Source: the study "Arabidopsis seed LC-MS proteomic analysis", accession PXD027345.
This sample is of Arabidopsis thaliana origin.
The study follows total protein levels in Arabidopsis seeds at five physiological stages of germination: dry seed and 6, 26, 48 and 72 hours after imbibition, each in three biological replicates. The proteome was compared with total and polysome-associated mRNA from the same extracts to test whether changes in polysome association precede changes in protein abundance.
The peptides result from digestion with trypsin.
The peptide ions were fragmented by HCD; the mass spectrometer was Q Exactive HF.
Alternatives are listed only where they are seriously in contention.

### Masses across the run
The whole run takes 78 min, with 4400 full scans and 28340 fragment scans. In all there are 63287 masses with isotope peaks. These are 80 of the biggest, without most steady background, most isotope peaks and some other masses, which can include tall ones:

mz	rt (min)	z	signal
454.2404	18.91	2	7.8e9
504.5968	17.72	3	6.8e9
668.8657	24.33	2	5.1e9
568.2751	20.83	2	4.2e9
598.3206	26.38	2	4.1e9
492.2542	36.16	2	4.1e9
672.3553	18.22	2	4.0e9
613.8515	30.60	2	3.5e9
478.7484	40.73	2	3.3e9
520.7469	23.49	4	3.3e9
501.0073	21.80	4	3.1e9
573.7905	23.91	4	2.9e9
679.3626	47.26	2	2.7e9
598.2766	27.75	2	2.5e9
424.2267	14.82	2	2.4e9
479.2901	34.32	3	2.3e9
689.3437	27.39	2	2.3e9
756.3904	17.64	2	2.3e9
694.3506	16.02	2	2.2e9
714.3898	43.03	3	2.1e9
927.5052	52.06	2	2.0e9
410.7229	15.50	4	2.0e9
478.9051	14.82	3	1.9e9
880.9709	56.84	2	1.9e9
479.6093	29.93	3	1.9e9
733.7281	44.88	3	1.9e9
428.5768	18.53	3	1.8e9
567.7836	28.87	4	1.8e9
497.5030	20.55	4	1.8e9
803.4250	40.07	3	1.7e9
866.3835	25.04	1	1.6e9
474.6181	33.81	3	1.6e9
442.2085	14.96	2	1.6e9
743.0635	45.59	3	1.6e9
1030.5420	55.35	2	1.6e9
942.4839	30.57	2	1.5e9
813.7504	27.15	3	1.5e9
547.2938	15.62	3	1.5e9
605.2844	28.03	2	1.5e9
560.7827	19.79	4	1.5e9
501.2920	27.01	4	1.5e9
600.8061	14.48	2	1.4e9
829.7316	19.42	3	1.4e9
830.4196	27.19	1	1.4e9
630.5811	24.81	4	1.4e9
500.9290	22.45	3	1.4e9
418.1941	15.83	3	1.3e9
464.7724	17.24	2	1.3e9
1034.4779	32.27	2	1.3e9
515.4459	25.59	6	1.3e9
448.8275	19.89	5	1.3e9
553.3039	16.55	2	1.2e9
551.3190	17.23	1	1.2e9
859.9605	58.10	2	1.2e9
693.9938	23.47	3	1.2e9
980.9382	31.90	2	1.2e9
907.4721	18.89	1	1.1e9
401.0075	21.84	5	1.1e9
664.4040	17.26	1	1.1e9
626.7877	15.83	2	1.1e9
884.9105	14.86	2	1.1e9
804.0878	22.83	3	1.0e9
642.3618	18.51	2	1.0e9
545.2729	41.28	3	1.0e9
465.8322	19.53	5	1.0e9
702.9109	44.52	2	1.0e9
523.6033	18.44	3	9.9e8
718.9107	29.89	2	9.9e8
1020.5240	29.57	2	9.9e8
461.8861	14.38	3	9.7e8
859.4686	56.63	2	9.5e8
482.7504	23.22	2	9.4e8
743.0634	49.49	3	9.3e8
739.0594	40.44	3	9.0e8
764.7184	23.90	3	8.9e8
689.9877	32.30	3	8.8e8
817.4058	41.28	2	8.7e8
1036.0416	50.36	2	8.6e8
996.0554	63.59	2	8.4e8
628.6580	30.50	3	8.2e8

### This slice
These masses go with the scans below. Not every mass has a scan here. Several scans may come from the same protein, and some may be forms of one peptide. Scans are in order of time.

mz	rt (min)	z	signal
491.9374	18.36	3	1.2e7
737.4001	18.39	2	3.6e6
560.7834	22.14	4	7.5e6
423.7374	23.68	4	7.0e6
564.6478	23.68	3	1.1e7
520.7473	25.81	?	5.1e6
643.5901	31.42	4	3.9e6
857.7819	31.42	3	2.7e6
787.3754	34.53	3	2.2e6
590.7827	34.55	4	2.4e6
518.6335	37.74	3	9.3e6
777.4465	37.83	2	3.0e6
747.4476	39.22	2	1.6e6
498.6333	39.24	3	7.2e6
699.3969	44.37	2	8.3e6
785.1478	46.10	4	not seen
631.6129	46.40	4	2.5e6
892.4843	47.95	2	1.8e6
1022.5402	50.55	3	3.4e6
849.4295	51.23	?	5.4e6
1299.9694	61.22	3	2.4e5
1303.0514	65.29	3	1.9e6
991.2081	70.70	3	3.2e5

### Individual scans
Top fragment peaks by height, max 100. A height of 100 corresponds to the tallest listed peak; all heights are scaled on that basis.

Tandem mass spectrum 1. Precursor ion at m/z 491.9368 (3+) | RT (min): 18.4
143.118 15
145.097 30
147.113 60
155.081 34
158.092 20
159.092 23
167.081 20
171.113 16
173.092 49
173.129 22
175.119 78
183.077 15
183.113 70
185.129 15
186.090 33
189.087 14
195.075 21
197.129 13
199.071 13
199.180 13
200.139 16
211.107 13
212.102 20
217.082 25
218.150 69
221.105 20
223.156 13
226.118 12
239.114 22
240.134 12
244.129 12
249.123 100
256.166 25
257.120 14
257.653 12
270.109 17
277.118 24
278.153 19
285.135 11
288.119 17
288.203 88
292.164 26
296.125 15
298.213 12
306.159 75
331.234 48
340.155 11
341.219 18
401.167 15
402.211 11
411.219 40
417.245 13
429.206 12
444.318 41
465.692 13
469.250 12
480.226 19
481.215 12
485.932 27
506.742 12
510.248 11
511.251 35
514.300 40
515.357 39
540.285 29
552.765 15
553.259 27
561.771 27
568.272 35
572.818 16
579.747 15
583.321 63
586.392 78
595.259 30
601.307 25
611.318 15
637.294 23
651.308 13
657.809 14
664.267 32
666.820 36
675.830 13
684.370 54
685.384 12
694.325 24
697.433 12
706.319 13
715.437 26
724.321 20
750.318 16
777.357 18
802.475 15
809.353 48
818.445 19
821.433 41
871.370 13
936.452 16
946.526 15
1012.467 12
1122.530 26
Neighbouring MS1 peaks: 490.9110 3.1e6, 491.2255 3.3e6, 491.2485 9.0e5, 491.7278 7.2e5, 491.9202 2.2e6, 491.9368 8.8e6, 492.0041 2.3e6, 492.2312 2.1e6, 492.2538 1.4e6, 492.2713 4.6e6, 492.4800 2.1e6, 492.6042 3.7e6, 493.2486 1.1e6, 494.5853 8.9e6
Shortlist:
- QGDKVGSSEAALLAK	near certain, 99%
Source protein: Large ribosomal subunit protein uL10y (RPP0B, Q42112) (or a close relative)
Interpreted peaks:
147.11 → y1
158.09 → a2
186.09 → b2
200.14 → y2-18
218.15 → y2
226.12 → internal VGS-18
244.13 → internal VGS
256.17 → internal AAL
270.11 → internal SEA-18
288.12 → internal SEA
298.21 → internal ALL
331.23 → y3
429.21 → b4
444.32 → y4
480.23 → b10^2+
485.93 → precursor-18^3+
506.74 → b11-18^2+
511.25 → b5-17
514.30 → y11-18^2+
515.36 → y5
568.27 → b6-17
586.39 → y6
697.43 → y7-18
715.44 → y7
802.48 → y8
871.37 → b9-17
946.53 → y10
1012.47 → b11-18

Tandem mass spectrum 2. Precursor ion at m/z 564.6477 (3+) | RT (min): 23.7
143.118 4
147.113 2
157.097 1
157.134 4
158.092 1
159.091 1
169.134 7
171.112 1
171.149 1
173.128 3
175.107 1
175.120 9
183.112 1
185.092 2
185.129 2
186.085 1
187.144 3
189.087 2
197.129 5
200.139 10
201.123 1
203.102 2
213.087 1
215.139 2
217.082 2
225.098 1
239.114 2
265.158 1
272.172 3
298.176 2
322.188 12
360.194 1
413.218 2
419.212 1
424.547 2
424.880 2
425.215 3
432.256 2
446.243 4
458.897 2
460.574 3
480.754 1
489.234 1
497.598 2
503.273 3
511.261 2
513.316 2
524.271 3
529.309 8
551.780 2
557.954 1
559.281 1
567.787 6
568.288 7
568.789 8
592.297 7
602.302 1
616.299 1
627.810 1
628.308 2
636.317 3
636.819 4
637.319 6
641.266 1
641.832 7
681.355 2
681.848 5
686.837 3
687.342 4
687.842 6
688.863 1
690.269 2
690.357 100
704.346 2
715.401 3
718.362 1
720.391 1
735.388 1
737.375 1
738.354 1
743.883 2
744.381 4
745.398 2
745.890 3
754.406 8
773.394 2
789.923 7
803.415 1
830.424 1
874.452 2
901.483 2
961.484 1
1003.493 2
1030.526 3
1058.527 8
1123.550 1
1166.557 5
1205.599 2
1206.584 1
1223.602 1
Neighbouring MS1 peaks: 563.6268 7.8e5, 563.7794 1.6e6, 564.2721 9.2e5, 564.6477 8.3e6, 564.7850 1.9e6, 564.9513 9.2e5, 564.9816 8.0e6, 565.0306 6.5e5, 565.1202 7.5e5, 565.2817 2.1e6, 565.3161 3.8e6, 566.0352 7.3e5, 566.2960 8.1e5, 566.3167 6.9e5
Shortlist:
- LAKPVYEAVRNEFR	near certain, 99%
Source protein: Eukaryotic aspartyl protease family protein (MOJ9.20, F4K5B9)
Interpreted peaks:
143.12 → internal AV-28
157.13 → a2
158.09 → y1-17
171.11 → internal AV
175.12 → y1
185.13 → b2
197.13 → b4-17^2+
200.14 → internal AK
322.19 → y2
360.19 → internal PVY
446.24 → y7^2+
460.57 → y11^3+
489.23 → internal PVYE
503.27 → y12^3+
592.30 → y9^2+
641.83 → y10^2+
681.36 → y11-18^2+
681.85 → y11-17^2+
690.36 → y11^2+
704.35 → y5-17
745.40 → y12-18^2+
745.89 → y12-17^2+
754.41 → y12^2+
789.92 → y13^2+
803.42 → y6-17
874.45 → y7-17
1003.49 → y8-17
1166.56 → y9-17

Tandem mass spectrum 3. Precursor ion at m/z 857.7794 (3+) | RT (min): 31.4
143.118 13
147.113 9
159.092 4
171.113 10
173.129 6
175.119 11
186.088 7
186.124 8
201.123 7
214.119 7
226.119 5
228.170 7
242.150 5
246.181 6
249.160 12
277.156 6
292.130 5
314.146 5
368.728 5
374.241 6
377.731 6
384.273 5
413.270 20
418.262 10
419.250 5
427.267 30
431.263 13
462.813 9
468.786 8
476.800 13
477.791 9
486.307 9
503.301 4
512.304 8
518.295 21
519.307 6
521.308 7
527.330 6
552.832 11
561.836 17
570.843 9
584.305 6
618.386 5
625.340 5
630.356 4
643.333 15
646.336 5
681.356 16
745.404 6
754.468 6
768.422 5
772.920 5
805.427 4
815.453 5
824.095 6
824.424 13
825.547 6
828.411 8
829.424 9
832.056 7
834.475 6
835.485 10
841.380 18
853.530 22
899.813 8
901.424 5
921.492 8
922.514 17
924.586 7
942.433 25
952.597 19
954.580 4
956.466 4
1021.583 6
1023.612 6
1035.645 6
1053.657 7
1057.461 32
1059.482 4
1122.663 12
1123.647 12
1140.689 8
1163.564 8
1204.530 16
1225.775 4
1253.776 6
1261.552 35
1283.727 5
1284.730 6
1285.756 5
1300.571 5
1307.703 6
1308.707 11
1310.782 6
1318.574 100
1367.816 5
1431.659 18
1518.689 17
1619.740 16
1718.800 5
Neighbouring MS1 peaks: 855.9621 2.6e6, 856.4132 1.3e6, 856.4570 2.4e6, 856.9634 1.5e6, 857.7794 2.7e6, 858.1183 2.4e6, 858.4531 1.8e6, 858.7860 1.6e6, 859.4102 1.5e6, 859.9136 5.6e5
Shortlist:
- RVKPTTAVVTSLGGFDTC(cam)YSGQVK	near certain, 99%
Source protein: Eukaryotic aspartyl protease family protein (MOJ9.20, F4K5B9)
Interpreted peaks:
143.12 → internal AV-28
147.11 → y1
171.11 → internal AV
173.13 → internal VT-28
186.09 → internal GQ
201.12 → internal VT
228.17 → y2-18
246.18 → y2
368.73 → b7-18^2+
374.24 → y3
377.73 → b7^2+
384.27 → b3
418.26 → b8-18^2+
427.27 → b8^2+
431.26 → y4
476.80 → b9^2+
518.30 → y5
527.33 → b10^2+
561.84 → b11-18^2+
570.84 → b11^2+
618.39 → b12-18^2+
681.36 → y6
754.47 → b7
815.45 → b16^2+
841.38 → y7
853.53 → b8
942.43 → y8
952.60 → b9
1035.65 → b10-18
1053.66 → b10
1057.46 → y9
1122.66 → b11-18
1123.65 → b11-17
1140.69 → b11
1163.56 → b22^2+
1204.53 → y10
1253.78 → b12
1261.55 → y11
1300.57 → y12-18
1310.78 → b13
1318.57 → y12
1367.82 → b14
1431.66 → y13
1518.69 → y14
1619.74 → y15
1718.80 → y16

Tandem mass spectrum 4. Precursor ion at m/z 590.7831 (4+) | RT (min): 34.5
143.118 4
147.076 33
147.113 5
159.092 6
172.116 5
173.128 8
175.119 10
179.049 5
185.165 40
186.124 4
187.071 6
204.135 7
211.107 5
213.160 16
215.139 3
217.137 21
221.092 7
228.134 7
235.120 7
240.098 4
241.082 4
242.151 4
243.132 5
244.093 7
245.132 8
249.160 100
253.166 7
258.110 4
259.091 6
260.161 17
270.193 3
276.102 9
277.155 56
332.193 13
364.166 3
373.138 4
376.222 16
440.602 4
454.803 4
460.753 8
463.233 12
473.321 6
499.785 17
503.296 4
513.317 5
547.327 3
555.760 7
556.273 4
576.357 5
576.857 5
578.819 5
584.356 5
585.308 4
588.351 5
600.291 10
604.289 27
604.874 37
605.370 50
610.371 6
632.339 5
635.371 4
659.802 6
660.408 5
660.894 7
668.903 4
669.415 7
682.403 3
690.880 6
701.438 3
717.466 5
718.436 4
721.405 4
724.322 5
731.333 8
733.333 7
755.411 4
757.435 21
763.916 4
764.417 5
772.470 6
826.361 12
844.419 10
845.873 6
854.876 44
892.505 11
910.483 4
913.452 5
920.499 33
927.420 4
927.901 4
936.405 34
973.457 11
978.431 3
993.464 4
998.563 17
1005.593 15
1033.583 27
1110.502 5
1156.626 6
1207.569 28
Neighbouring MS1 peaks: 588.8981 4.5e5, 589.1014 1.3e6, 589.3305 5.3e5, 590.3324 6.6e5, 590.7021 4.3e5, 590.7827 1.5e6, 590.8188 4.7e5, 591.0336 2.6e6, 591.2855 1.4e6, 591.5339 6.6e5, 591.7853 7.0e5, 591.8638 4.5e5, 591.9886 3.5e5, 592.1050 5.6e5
Shortlist:
- YIVIYGGEEEPHELMHMGAGK	near certain, 99%
Source protein: Thiohydroximate-O-sulfate sulfur/sulfate-lyase (nitrile-forming) NSP5 (NSP5, Q93XW5)
Interpreted peaks:
147.11 → y1
186.12 → y2-18
204.14 → y2
244.09 → internal GGE
249.16 → a2
277.16 → b2
332.19 → y4
373.14 → internal GGEE
376.22 → b3
463.23 → y5
555.76 → y10^2+
600.29 → y6
604.29 → y11^2+
659.80 → y12-18^2+
724.32 → y13-18^2+
731.33 → y7
733.33 → y13^2+
826.36 → y15^2+
844.42 → y8
845.87 → y16-18^2+
854.88 → y16^2+
927.90 → y17-17^2+
936.41 → y17^2+
973.46 → y9
1207.57 → y11

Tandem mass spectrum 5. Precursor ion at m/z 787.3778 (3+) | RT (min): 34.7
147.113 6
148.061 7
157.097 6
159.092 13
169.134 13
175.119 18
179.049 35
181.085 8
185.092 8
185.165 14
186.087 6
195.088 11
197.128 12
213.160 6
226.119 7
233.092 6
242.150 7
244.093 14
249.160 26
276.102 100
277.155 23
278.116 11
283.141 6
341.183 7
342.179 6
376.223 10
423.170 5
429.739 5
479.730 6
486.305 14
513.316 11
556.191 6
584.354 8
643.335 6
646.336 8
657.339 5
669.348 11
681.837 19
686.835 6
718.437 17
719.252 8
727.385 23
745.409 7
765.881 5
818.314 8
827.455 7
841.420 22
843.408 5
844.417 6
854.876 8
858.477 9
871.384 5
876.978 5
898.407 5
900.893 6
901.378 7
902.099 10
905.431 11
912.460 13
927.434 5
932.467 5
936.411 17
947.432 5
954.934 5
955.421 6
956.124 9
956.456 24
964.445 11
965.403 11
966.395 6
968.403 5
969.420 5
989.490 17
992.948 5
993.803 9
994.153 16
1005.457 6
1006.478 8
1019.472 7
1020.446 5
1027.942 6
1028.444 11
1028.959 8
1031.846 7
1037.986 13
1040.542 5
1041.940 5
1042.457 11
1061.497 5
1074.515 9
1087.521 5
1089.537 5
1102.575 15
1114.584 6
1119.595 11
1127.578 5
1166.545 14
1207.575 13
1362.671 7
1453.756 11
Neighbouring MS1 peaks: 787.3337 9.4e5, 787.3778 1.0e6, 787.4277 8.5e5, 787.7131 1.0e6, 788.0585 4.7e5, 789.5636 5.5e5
Same neutral mass as scan 4, at another charge and at about the same time. The peaks in common include scan 4's b2, b3, y1, y8, y11, y16^2+ and y17^2+.
Shortlist:
- YIVIYGGEEEPHELMHMGAGK	very likely, 90%
Source protein: Thiohydroximate-O-sulfate sulfur/sulfate-lyase (nitrile-forming) NSP5 (NSP5, Q93XW5)
Interpreted peaks:
147.11 → y1
249.16 → a2
277.16 → b2
376.22 → b3
844.42 → y8
854.88 → y16^2+
936.41 → y17^2+
992.95 → y18^2+
1207.58 → y11

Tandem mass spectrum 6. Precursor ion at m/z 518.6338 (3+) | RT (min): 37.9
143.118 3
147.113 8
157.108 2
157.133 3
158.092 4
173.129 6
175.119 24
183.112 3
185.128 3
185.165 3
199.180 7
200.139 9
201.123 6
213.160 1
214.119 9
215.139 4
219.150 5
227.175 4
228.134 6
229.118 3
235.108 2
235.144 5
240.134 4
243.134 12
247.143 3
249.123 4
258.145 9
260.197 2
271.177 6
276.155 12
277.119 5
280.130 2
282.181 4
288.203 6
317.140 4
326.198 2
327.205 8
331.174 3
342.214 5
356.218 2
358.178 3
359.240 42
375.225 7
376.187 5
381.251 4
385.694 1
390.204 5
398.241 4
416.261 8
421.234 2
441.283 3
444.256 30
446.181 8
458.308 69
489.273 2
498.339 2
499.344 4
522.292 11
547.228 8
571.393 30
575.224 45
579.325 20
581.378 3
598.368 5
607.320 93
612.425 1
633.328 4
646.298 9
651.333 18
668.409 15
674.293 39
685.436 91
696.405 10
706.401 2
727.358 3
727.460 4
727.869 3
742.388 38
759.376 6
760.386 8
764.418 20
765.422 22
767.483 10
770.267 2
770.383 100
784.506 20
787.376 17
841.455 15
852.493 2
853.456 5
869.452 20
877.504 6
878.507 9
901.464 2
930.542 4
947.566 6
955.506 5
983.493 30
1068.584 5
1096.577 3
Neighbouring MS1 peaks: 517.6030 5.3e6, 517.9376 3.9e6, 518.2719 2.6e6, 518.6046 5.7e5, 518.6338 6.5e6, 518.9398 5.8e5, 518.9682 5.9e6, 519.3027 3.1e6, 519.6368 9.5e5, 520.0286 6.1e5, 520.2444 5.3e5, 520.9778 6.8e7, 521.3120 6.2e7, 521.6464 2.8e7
Shortlist:
- RSSLYYVNLVAIR	near certain, 99%
Source protein: Eukaryotic aspartyl protease family protein (MOJ9.20, F4K5B9)
Interpreted peaks:
157.11 → y1-18
157.13 → internal AI-28
158.09 → y1-17
173.13 → internal SL-28
175.12 → y1
183.11 → internal SL-18
185.13 → internal AI
185.17 → internal LV-28
200.14 → internal NL-28
201.12 → internal SL
213.16 → internal LV
214.12 → b4-17^2+
228.13 → internal NL
271.18 → y2-17
288.20 → y2
327.21 → internal VNL
331.17 → b3
342.21 → y3-17
359.24 → y3
385.69 → b6^2+
398.24 → internal NLVA
416.26 → a4
441.28 → y4-17
444.26 → b4
458.31 → y4
571.39 → y5
579.33 → a5
607.32 → b5
668.41 → y6-17
685.44 → y6
742.39 → a6
767.48 → y7-17
770.38 → b6
784.51 → y7
841.46 → a7
869.45 → b7
930.54 → y8-17
947.57 → y8
955.51 → a8
983.49 → b8
1068.58 → a9
1096.58 → b9
Likely co-fragmented peptide: RC(cam)EEVLLEFVEK, 3+, precursor 517.60. Ions: y1 147.11, y2 276.16, b2 317.14, y3 375.23, b3 446.18, y4 522.29, b4 575.22, y5 651.33, b5 674.29, y6 764.42, b6 787.38, y7 877.50

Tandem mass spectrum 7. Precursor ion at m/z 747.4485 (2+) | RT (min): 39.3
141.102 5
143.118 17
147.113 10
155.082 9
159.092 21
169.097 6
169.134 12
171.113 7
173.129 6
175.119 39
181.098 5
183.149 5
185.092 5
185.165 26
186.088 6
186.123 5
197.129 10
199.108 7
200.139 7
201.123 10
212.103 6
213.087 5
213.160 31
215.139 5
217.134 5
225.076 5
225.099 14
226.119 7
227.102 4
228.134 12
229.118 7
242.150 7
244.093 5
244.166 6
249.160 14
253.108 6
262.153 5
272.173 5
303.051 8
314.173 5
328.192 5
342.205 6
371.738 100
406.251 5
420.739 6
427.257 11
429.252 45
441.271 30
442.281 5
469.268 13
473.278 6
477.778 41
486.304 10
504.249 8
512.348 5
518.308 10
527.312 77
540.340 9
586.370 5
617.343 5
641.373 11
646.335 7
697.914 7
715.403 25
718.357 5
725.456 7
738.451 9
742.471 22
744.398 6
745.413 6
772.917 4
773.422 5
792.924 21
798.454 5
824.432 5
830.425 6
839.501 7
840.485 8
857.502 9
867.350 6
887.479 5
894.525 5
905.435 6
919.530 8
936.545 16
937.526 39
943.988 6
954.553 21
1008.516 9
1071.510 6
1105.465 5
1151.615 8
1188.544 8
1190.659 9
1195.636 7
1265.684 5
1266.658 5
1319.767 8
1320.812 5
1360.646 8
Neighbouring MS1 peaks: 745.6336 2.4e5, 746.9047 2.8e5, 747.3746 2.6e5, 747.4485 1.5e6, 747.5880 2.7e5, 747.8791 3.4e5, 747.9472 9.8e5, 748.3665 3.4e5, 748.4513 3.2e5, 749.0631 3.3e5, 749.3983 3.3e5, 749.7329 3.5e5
Shortlist:
- VLIDVPN(deam)GRLGLAR	near certain, 99%
Source protein: Eukaryotic aspartyl protease family protein (MOJ9.20, F4K5B9)
Interpreted peaks:
143.12 → internal LG-28
169.13 → internal VP-28
171.11 → internal LG
175.12 → y1
185.09 → internal PN(deam)-28
185.17 → a2
197.13 → internal VP
201.12 → internal ID-28
213.09 → internal PN(deam)
213.16 → b2
229.12 → internal ID
242.15 → internal GLA
342.21 → internal LID
371.74 → y7^2+
420.74 → y8-17^2+
429.25 → y8^2+
441.27 → b4
469.27 → y9-17^2+
477.78 → y9^2+
512.35 → a5
527.31 → y10^2+
540.34 → b5
641.37 → y12^2+
697.91 → y13^2+
742.47 → y7
857.50 → y8
937.53 → y9-17
954.55 → y9
1151.62 → y11-17
1319.77 → b13

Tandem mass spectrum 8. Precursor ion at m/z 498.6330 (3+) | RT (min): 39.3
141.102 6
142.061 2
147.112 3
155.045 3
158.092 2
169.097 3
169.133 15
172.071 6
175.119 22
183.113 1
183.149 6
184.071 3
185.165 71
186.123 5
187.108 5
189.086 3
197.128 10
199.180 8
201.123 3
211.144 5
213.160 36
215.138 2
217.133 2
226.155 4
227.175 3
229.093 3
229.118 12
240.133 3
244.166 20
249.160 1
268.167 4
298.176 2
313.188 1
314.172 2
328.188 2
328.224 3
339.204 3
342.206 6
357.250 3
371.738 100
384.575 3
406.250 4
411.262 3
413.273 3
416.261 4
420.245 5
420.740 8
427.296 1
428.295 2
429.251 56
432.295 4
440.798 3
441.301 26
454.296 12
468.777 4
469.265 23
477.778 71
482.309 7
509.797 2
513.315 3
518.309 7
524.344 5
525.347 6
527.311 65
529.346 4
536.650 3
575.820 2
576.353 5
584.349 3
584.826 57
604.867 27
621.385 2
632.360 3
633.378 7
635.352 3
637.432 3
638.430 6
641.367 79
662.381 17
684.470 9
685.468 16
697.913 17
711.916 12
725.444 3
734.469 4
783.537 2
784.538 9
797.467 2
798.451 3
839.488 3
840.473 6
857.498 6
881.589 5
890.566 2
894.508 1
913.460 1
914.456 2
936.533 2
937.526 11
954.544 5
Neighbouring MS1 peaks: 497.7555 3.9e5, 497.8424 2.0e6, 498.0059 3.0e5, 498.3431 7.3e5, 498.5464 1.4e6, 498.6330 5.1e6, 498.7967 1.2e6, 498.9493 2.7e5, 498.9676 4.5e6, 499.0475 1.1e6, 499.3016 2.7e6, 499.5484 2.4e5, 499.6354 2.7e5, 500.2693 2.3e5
Same neutral mass as scan 7, in a different charge state and at about the same time. Shared peaks include that scan's y7^2+, y8, y8^2+, y9, y9^2+, y10^2+, y12^2+ and y13^2+.
Shortlist:
- VLIDVPN(deam)GRLGLAR	near certain, 99%
Source protein: Eukaryotic aspartyl protease family protein (MOJ9.20, F4K5B9)
Interpreted peaks:
158.09 → y1-17
169.13 → internal VP-28
175.12 → y1
185.17 → a2
197.13 → internal VP
199.18 → internal LI-28
201.12 → internal ID-28
213.16 → b2
227.18 → internal LI
229.12 → internal ID
328.19 → internal IDV
371.74 → y7^2+
416.26 → y4
420.74 → y8-17^2+
429.25 → y8^2+
469.27 → y9-17^2+
477.78 → y9^2+
527.31 → y10^2+
529.35 → y5
575.82 → y11-18^2+
584.83 → y11^2+
632.36 → y12-18^2+
641.37 → y12^2+
697.91 → y13^2+
725.44 → y7-17
840.47 → y8-17
857.50 → y8
937.53 → y9-17
954.54 → y9

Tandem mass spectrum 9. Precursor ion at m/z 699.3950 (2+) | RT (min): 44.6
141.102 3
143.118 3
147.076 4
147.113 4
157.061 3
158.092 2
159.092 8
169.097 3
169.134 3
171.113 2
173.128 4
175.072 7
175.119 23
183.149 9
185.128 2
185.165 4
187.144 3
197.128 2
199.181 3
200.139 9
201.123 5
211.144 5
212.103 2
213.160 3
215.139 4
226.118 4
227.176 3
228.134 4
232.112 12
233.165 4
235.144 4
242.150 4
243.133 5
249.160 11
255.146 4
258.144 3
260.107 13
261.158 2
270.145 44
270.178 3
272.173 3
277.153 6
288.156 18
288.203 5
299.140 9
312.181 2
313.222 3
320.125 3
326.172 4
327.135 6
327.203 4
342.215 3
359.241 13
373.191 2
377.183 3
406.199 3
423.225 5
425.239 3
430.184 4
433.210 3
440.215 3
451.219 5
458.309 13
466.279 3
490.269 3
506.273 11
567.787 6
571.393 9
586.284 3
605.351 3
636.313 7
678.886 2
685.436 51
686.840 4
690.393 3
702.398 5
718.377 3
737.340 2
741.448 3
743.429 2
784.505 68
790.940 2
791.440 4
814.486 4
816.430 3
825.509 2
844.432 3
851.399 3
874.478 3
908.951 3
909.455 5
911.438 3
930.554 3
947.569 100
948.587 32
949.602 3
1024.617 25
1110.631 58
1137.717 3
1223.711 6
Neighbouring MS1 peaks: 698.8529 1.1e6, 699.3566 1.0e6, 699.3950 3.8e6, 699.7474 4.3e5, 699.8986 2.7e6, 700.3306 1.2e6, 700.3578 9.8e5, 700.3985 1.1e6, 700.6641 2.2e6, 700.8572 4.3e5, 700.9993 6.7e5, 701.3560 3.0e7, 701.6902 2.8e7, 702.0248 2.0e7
Against scan 6, this peptide measures about 156.10 Da lighter. The peaks in common include that scan's y1, y2, y3, y4, y5, y6, y7 and y8. Shifted by that mass: scan 6's b3 to 175.07 (b2 here), b4 to 288.16 (b3 here), b5 to 451.22 (b4 here).
Shortlist:
- SSLYYVNLVAIR	near certain, 99%
Source protein: Eukaryotic aspartyl protease family protein (MOJ9.20, F4K5B9)
Interpreted peaks:
143.12 → internal VA-28
147.08 → a2
157.06 → b2-18
158.09 → y1-17
171.11 → internal VA
173.13 → internal SL-28
175.07 → b2
175.12 → y1
185.13 → internal AI
185.17 → internal LV-28
200.14 → internal NL-28
201.12 → internal SL
213.16 → internal LV
228.13 → internal NL
249.16 → internal LY-28
270.15 → b3-18
277.15 → internal LY
288.16 → b3
288.20 → y2
299.14 → internal YY-28
327.14 → internal YY
327.20 → internal VNL
342.22 → y3-17
359.24 → y3
377.18 → internal YVN
423.23 → a4
433.21 → b4-18
440.22 → internal LYY
451.22 → b4
458.31 → y4
490.27 → internal YVNL
571.39 → y5
685.44 → y6
690.39 → precursor-18^2+
784.51 → y7
947.57 → y8
1110.63 → y9
1223.71 → y10

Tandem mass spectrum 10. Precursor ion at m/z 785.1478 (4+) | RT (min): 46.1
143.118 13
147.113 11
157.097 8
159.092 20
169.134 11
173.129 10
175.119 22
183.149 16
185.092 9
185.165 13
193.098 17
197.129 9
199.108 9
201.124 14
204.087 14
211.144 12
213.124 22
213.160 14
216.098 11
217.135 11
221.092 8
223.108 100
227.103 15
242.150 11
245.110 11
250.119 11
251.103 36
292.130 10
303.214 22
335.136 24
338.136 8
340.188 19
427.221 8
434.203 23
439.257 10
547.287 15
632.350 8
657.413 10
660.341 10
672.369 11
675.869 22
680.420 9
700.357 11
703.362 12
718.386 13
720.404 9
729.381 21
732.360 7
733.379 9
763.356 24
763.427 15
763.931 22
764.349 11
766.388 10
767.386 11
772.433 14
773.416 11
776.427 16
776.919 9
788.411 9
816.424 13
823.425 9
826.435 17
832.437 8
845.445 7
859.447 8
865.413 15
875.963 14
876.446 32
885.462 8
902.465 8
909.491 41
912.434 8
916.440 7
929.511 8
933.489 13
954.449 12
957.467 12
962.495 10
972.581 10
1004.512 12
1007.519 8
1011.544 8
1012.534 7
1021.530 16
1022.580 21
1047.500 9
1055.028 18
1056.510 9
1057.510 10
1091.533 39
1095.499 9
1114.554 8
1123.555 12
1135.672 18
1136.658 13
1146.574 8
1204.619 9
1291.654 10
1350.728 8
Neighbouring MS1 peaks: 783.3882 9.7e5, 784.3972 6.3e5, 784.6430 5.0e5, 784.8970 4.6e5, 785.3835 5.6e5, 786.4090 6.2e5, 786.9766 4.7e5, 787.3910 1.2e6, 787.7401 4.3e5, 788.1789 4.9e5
Shortlist:
- SYSPELIVHPVLEESYSISQLSEEDKR picked at isotope +3	near certain, 99%
Source protein: ATP-dependent (S)-NAD(P)H-hydrate dehydratase (At5g19150, Q94AF2)
Interpreted peaks:
175.12 → y1
223.11 → a2
251.10 → b2
303.21 → y2
338.14 → b3
340.19 → internal PEL
427.22 → internal SPEL
439.26 → internal PVLE
547.29 → y4
763.36 → y6
788.41 → b14-18^2+
876.45 → y7
1004.51 → y8
1055.03 → y18^2+
1091.53 → y9
1114.55 → y19-18^2+
1123.56 → y19^2+
1204.62 → y10
1291.65 → y11

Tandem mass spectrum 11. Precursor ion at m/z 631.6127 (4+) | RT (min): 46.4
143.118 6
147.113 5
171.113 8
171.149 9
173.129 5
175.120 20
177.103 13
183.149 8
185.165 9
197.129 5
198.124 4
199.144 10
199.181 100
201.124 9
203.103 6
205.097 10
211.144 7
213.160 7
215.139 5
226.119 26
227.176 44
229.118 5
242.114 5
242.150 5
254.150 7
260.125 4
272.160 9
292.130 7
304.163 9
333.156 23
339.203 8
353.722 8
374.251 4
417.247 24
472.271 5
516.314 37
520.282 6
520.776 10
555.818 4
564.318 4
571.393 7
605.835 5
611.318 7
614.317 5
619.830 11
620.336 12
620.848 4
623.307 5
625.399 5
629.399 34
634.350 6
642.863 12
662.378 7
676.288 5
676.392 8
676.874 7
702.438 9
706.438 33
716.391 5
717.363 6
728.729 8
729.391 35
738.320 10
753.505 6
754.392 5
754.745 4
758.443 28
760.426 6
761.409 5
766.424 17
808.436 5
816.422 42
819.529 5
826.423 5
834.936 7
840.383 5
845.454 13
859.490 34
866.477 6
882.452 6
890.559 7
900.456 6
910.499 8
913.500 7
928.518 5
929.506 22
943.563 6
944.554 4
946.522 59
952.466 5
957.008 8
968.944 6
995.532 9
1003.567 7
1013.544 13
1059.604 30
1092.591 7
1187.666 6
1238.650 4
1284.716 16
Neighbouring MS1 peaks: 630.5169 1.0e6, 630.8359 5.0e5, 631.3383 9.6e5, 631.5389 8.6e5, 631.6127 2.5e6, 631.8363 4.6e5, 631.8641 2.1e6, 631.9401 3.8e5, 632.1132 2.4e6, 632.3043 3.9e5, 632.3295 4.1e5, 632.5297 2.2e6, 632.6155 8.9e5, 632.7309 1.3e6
Shortlist:
- LLIGTLSHEKFPQLSTEIVLER	near certain, 99%
Source protein: Histone deacetylase HDT3 (HDT3, Q9LZR5)
Interpreted peaks:
143.12 → internal IG-28
171.11 → internal IG
173.13 → internal LS-28
175.12 → y1
185.17 → internal IV-28
197.13 → internal TL-18
198.12 → internal PQ-28
199.18 → a2
201.12 → internal LS
213.16 → internal IV
215.14 → internal TL
226.12 → internal PQ
227.18 → b2
242.15 → internal QL
254.15 → internal IGT-18
272.16 → internal IGT
304.16 → y2
339.20 → internal PQL
417.25 → y3
516.31 → y4
629.40 → y5
634.35 → y11-17^2+
642.86 → y11^2+
716.39 → y12^2+
728.73 → y19^3+
758.44 → y6
766.42 → y20^3+
859.49 → y7
913.50 → y15^2+
928.52 → y8-18
946.52 → y8
957.01 → y16^2+
1013.54 → y17^2+
1059.60 → y9
1092.59 → y19^2+
1187.67 → y10
1284.72 → y11

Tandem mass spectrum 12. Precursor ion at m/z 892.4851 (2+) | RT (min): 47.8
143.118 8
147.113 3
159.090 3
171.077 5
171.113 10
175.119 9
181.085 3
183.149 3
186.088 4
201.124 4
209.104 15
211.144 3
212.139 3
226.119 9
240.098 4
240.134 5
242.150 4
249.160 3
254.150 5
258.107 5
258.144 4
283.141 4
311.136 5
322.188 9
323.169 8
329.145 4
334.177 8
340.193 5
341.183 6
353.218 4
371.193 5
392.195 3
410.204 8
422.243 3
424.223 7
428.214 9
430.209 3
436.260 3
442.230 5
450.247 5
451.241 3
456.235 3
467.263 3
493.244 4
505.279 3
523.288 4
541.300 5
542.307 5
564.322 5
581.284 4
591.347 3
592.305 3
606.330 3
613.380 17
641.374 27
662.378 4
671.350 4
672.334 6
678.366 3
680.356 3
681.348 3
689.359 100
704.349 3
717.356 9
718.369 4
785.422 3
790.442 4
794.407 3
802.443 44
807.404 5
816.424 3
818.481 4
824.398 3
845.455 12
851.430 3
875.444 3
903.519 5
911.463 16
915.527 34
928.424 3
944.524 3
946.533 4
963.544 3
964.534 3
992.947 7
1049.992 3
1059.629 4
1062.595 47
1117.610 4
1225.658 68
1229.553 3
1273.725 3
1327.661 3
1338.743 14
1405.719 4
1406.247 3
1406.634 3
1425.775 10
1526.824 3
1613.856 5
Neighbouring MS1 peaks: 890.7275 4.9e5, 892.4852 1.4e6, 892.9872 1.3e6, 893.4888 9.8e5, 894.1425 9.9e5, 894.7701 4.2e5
Shortlist:
- AVSTSIYFLLPSGSVSR	near certain, 99%
Source protein: F14D16.29 (Q9LMB4)
Interpreted peaks:
143.12 → a2
171.11 → b2
175.12 → y1
183.15 → internal LP-28
201.12 → internal SI
211.14 → internal LP
240.13 → b3-18
258.14 → b3
329.15 → internal PSGS
341.18 → b4-18
424.22 → internal IYF
428.21 → b5-18
523.29 → y10-17^2+
541.30 → b6-18
592.31 → y6
671.35 → y7-18
672.33 → y7-17
689.36 → y7
785.42 → y8-17
802.44 → y8
851.43 → b8-18
915.53 → y9
1062.60 → y10
1225.66 → y11
1338.74 → y12
1425.78 → y13
1526.82 → y14
1613.86 → y15

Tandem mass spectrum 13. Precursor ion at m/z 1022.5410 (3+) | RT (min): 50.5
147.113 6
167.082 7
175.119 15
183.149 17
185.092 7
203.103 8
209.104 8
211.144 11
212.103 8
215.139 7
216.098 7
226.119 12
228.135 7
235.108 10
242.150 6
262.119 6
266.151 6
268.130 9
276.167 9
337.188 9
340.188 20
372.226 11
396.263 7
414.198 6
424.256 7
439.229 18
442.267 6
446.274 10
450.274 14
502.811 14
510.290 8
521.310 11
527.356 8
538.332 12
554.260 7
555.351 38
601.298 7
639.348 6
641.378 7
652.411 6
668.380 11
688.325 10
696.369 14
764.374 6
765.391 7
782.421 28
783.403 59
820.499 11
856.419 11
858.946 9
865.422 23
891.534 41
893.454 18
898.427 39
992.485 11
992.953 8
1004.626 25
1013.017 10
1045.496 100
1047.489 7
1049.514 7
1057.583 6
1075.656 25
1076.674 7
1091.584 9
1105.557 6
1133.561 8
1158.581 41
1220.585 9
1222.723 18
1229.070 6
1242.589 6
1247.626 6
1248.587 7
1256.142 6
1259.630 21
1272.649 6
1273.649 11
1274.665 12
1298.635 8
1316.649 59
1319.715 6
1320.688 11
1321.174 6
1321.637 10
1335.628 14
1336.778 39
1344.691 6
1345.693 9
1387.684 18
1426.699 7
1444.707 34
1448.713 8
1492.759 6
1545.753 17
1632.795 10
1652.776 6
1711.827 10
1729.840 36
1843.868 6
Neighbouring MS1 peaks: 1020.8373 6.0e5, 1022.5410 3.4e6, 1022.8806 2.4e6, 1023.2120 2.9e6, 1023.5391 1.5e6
Shortlist:
- KVVDLPPAAIAFNPSTGAGTIFDSGTVYTR	near certain, 99%
Source protein: Eukaryotic aspartyl protease family protein (MOJ9.20, F4K5B9)
Interpreted peaks:
167.08 → internal PS-18
175.12 → y1
185.09 → internal PS
211.14 → b2-17
212.10 → internal NP
215.14 → internal TI
262.12 → internal FN
266.15 → internal PPA
276.17 → y2
337.19 → internal PPAA
414.20 → internal PSTGA
424.26 → b4-18
439.23 → y3
442.27 → b4
446.27 → b9^2+
450.27 → internal PPAAI
502.81 → b10^2+
521.31 → internal PPAAIA
527.36 → a5
538.33 → b11^2+
555.35 → b5
639.35 → y5
652.41 → b6
696.37 → y6
764.37 → y15-18^2+
765.39 → y7-18
783.40 → y7
820.50 → b8
856.42 → y17-18^2+
865.42 → y17^2+
891.53 → b9
898.43 → y8
1004.63 → b10
1045.50 → y9
1075.66 → b11
1158.58 → y10
1222.72 → b12
1242.59 → y11-17
1247.63 → y25-17^2+
1256.14 → y25^2+
1259.63 → y11
1298.64 → y12-18
1316.65 → y12
1336.78 → b13
1387.68 → y13
1426.70 → y14-18
1444.71 → y14
1545.75 → y15
1632.80 → y16
1711.83 → y17-18
1729.84 → y17
1843.87 → y18

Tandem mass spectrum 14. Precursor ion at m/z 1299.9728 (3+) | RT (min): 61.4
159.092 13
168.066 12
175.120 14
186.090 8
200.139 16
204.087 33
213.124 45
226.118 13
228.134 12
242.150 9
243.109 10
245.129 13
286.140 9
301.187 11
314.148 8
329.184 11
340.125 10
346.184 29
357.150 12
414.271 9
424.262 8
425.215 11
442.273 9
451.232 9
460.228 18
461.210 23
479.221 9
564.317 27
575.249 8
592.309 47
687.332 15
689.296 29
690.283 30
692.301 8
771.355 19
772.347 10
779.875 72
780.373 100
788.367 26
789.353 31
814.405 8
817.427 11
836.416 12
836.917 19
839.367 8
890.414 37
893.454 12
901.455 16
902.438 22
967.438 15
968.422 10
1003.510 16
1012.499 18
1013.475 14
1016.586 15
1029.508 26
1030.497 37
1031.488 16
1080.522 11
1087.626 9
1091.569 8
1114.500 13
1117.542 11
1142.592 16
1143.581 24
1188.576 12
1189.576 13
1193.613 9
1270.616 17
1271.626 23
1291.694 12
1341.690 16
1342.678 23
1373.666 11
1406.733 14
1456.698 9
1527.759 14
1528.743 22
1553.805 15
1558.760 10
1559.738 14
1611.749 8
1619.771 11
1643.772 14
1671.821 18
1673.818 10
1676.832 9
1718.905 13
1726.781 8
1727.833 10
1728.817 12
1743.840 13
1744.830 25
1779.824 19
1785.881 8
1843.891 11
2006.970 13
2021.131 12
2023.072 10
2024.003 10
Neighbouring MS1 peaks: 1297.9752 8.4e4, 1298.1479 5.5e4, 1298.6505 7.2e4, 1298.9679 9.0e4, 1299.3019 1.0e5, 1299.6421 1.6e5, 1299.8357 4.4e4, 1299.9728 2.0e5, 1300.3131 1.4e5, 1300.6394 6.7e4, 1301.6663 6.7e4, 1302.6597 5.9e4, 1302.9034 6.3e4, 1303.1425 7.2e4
Shortlist:
- GTGLILGTEFVDNKSPNEPFPPEWGVGAFFGAEC(cam)QK picked at isotope +2	toss-up, 55%
- MGEHGAYGTLAIATTHPRTFNNSNHNVPNIYRSTR	long shot, 5%
- anything else	toss-up, 40%
Source protein: Gamma-aminobutyrate transaminase POP2, mitochondrial (POP2, Q94CE5), if the peptide is right
Interpreted peaks, taking the likeliest candidate:
159.09 → imm. W
301.19 → a4
329.18 → b4
414.27 → a5
424.26 → b5-18
442.27 → b5
692.30 → y6
839.37 → y7
890.41 → y16^2+
968.42 → y8-18
1114.50 → y10
1727.83 → y31^2+
1779.82 → y16

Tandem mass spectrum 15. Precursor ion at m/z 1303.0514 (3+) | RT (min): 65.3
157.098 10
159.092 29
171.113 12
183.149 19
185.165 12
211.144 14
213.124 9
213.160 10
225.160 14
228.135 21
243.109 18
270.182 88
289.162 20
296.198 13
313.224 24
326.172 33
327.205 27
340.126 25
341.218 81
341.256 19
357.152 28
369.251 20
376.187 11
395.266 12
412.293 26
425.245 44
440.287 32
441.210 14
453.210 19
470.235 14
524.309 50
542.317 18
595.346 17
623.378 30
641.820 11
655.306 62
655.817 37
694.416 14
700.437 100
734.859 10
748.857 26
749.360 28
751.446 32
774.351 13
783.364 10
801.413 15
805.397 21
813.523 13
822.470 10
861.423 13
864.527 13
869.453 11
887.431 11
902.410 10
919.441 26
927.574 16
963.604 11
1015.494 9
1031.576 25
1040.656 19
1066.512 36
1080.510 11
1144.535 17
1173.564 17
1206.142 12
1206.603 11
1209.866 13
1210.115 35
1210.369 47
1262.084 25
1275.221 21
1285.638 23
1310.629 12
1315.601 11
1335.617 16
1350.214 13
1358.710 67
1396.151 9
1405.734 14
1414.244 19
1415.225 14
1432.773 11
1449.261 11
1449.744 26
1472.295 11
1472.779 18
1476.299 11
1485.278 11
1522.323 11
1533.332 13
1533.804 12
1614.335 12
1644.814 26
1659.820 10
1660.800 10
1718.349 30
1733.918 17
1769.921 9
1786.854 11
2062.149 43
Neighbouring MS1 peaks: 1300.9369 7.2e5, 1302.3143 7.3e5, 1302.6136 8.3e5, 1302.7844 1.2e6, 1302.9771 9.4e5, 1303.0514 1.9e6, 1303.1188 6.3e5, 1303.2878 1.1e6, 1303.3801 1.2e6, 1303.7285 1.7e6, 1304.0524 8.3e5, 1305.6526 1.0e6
Shortlist:
- VGLVAPIDVVVQPGNTGLDPSQTSFFQVLNIPTKINK picked at isotope +1	toss-up, 45%
- VGLVAPIDVVVQ(deam)PGNTGLDPSQTSFFQVLNIPTKINK	toss-up, 40%
- anything else	long shot, 15%
Source protein: Large ribosomal subunit protein uL10y (RPP0B, Q42112) (or a close relative)
Interpreted peaks, taking the likeliest candidate:
157.10 → b2
270.18 → b3
326.17 → internal PID
327.21 → internal VVQ
341.22 → internal QVL
341.26 → a4
369.25 → b4
412.29 → a5
425.25 → internal PIDV
440.29 → b5
524.31 → internal PIDVV
623.38 → internal PIDVVV
700.44 → y6
813.52 → y7
864.53 → b9
927.57 → y8
963.60 → b10
1031.58 → y18^2+
1040.66 → y9
1350.21 → y25-17^2+
1358.71 → y25^2+
1414.24 → y26-17^2+
1472.30 → y27^2+
1733.92 → y32^2+
2062.15 → y18

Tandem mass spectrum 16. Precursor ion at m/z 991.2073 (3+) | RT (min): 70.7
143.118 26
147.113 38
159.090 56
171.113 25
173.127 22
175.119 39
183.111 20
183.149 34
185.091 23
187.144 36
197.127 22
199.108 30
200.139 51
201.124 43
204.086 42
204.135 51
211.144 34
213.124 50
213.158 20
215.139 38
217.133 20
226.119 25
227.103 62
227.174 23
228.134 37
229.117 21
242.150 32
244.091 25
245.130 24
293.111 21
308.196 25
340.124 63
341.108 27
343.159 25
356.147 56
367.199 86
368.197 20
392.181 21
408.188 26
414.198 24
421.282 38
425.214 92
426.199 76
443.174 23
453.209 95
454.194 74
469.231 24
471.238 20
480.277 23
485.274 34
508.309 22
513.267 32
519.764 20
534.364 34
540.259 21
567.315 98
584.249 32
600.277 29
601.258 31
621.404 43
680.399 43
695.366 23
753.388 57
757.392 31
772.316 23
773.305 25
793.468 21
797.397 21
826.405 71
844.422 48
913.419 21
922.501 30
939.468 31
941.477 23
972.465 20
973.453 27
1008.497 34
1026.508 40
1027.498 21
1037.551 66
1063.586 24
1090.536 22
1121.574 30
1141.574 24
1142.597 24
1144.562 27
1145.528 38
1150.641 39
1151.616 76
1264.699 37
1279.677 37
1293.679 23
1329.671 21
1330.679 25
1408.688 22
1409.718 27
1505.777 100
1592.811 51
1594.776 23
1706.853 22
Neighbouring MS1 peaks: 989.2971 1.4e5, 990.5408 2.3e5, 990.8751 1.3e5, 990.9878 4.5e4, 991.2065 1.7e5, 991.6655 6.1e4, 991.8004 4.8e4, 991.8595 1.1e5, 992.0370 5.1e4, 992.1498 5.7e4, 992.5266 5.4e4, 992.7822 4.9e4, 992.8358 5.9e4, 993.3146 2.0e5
Shortlist:
- VAGDGILMSPPLIISPEEIDELISIYGK picked at isotope +2	near certain, 99%
Source protein: Gamma-aminobutyrate transaminase POP2, mitochondrial (POP2, Q94CE5)
Interpreted peaks:
143.12 → a2
147.11 → y1
171.11 → b2
200.14 → a3
204.14 → y2
228.13 → b3
244.09 → internal AGD
308.20 → internal PPL
343.16 → b4
356.15 → internal PEE
367.20 → y3
421.28 → internal PPLI
443.17 → internal SPEE
469.23 → internal PEEI
480.28 → y4
485.27 → a6
513.27 → b6
534.36 → internal PPLII
567.32 → y5
680.40 → y6
753.39 → y13^2+
757.39 → b8
844.42 → b9
941.48 → b10
1037.55 → y9
1063.59 → y19^2+
1150.64 → y10
1151.62 → b12
1264.70 → b13
1279.68 → y11
1505.78 → y13
1592.81 → y14

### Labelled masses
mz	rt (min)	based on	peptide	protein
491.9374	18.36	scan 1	QGDKVGSSEAALLAK	RPP0B (or a close relative)
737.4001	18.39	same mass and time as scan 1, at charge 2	QGDKVGSSEAALLAK	RPP0B (or a close relative)
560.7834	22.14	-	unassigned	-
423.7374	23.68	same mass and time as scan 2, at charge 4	LAKPVYEAVRNEFR	MOJ9.20
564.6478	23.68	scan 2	LAKPVYEAVRNEFR	MOJ9.20
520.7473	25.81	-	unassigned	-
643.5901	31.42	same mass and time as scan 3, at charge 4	RVKPTTAVVTSLGGFDTC(cam)YSGQVK	MOJ9.20
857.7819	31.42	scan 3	RVKPTTAVVTSLGGFDTC(cam)YSGQVK	MOJ9.20
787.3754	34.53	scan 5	YIVIYGGEEEPHELMHMGAGK	NSP5
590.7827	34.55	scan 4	YIVIYGGEEEPHELMHMGAGK	NSP5
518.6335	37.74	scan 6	RSSLYYVNLVAIR	MOJ9.20
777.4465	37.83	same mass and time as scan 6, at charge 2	RSSLYYVNLVAIR	MOJ9.20
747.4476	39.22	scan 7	VLIDVPN(deam)GRLGLAR	MOJ9.20
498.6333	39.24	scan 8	VLIDVPN(deam)GRLGLAR	MOJ9.20
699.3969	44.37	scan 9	SSLYYVNLVAIR	MOJ9.20
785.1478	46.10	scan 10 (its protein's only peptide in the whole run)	SYSPELIVHPVLEESYSISQLSEEDKR picked at isotope +3	At5g19150 (rests on one peptide)
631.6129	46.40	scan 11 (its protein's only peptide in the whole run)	LLIGTLSHEKFPQLSTEIVLER	HDT3 (rests on one peptide)
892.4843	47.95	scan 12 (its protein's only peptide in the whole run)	AVSTSIYFLLPSGSVSR	F14D16.29 (Q9LMB4) (rests on one peptide)
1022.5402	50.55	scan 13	KVVDLPPAAIAFNPSTGAGTIFDSGTVYTR	MOJ9.20
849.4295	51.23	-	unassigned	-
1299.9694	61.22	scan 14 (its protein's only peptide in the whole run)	GTGLILGTEFVDNKSPNEPFPPEWGVGAFFGAEC(cam)QK picked at isotope +2 (uncertain)	POP2, if the peptide is right (rests on one peptide)
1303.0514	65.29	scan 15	VGLVAPIDVVVQPGNTGLDPSQTSFFQVLNIPTKINK picked at isotope +1 (uncertain)	RPP0B (or a close relative)
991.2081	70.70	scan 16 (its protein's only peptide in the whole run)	VAGDGILMSPPLIISPEEIDELISIYGK picked at isotope +2	POP2 (rests on one peptide)

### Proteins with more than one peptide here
- Scans 1 and 15: 2 peptides of Large ribosomal subunit protein uL10y (RPP0B, Q42112). These scans cover residues 115-151 and 165-179 of its 320 residues. Each could also come from a close relative.
- Scans 2, 3, 6, 7, 8, 9 and 13: 6 peptides of Eukaryotic aspartyl protease family protein (MOJ9.20, F4K5B9). These scans cover residues 296-308, 312-355, 357-380 and 438-451 of its 455 residues.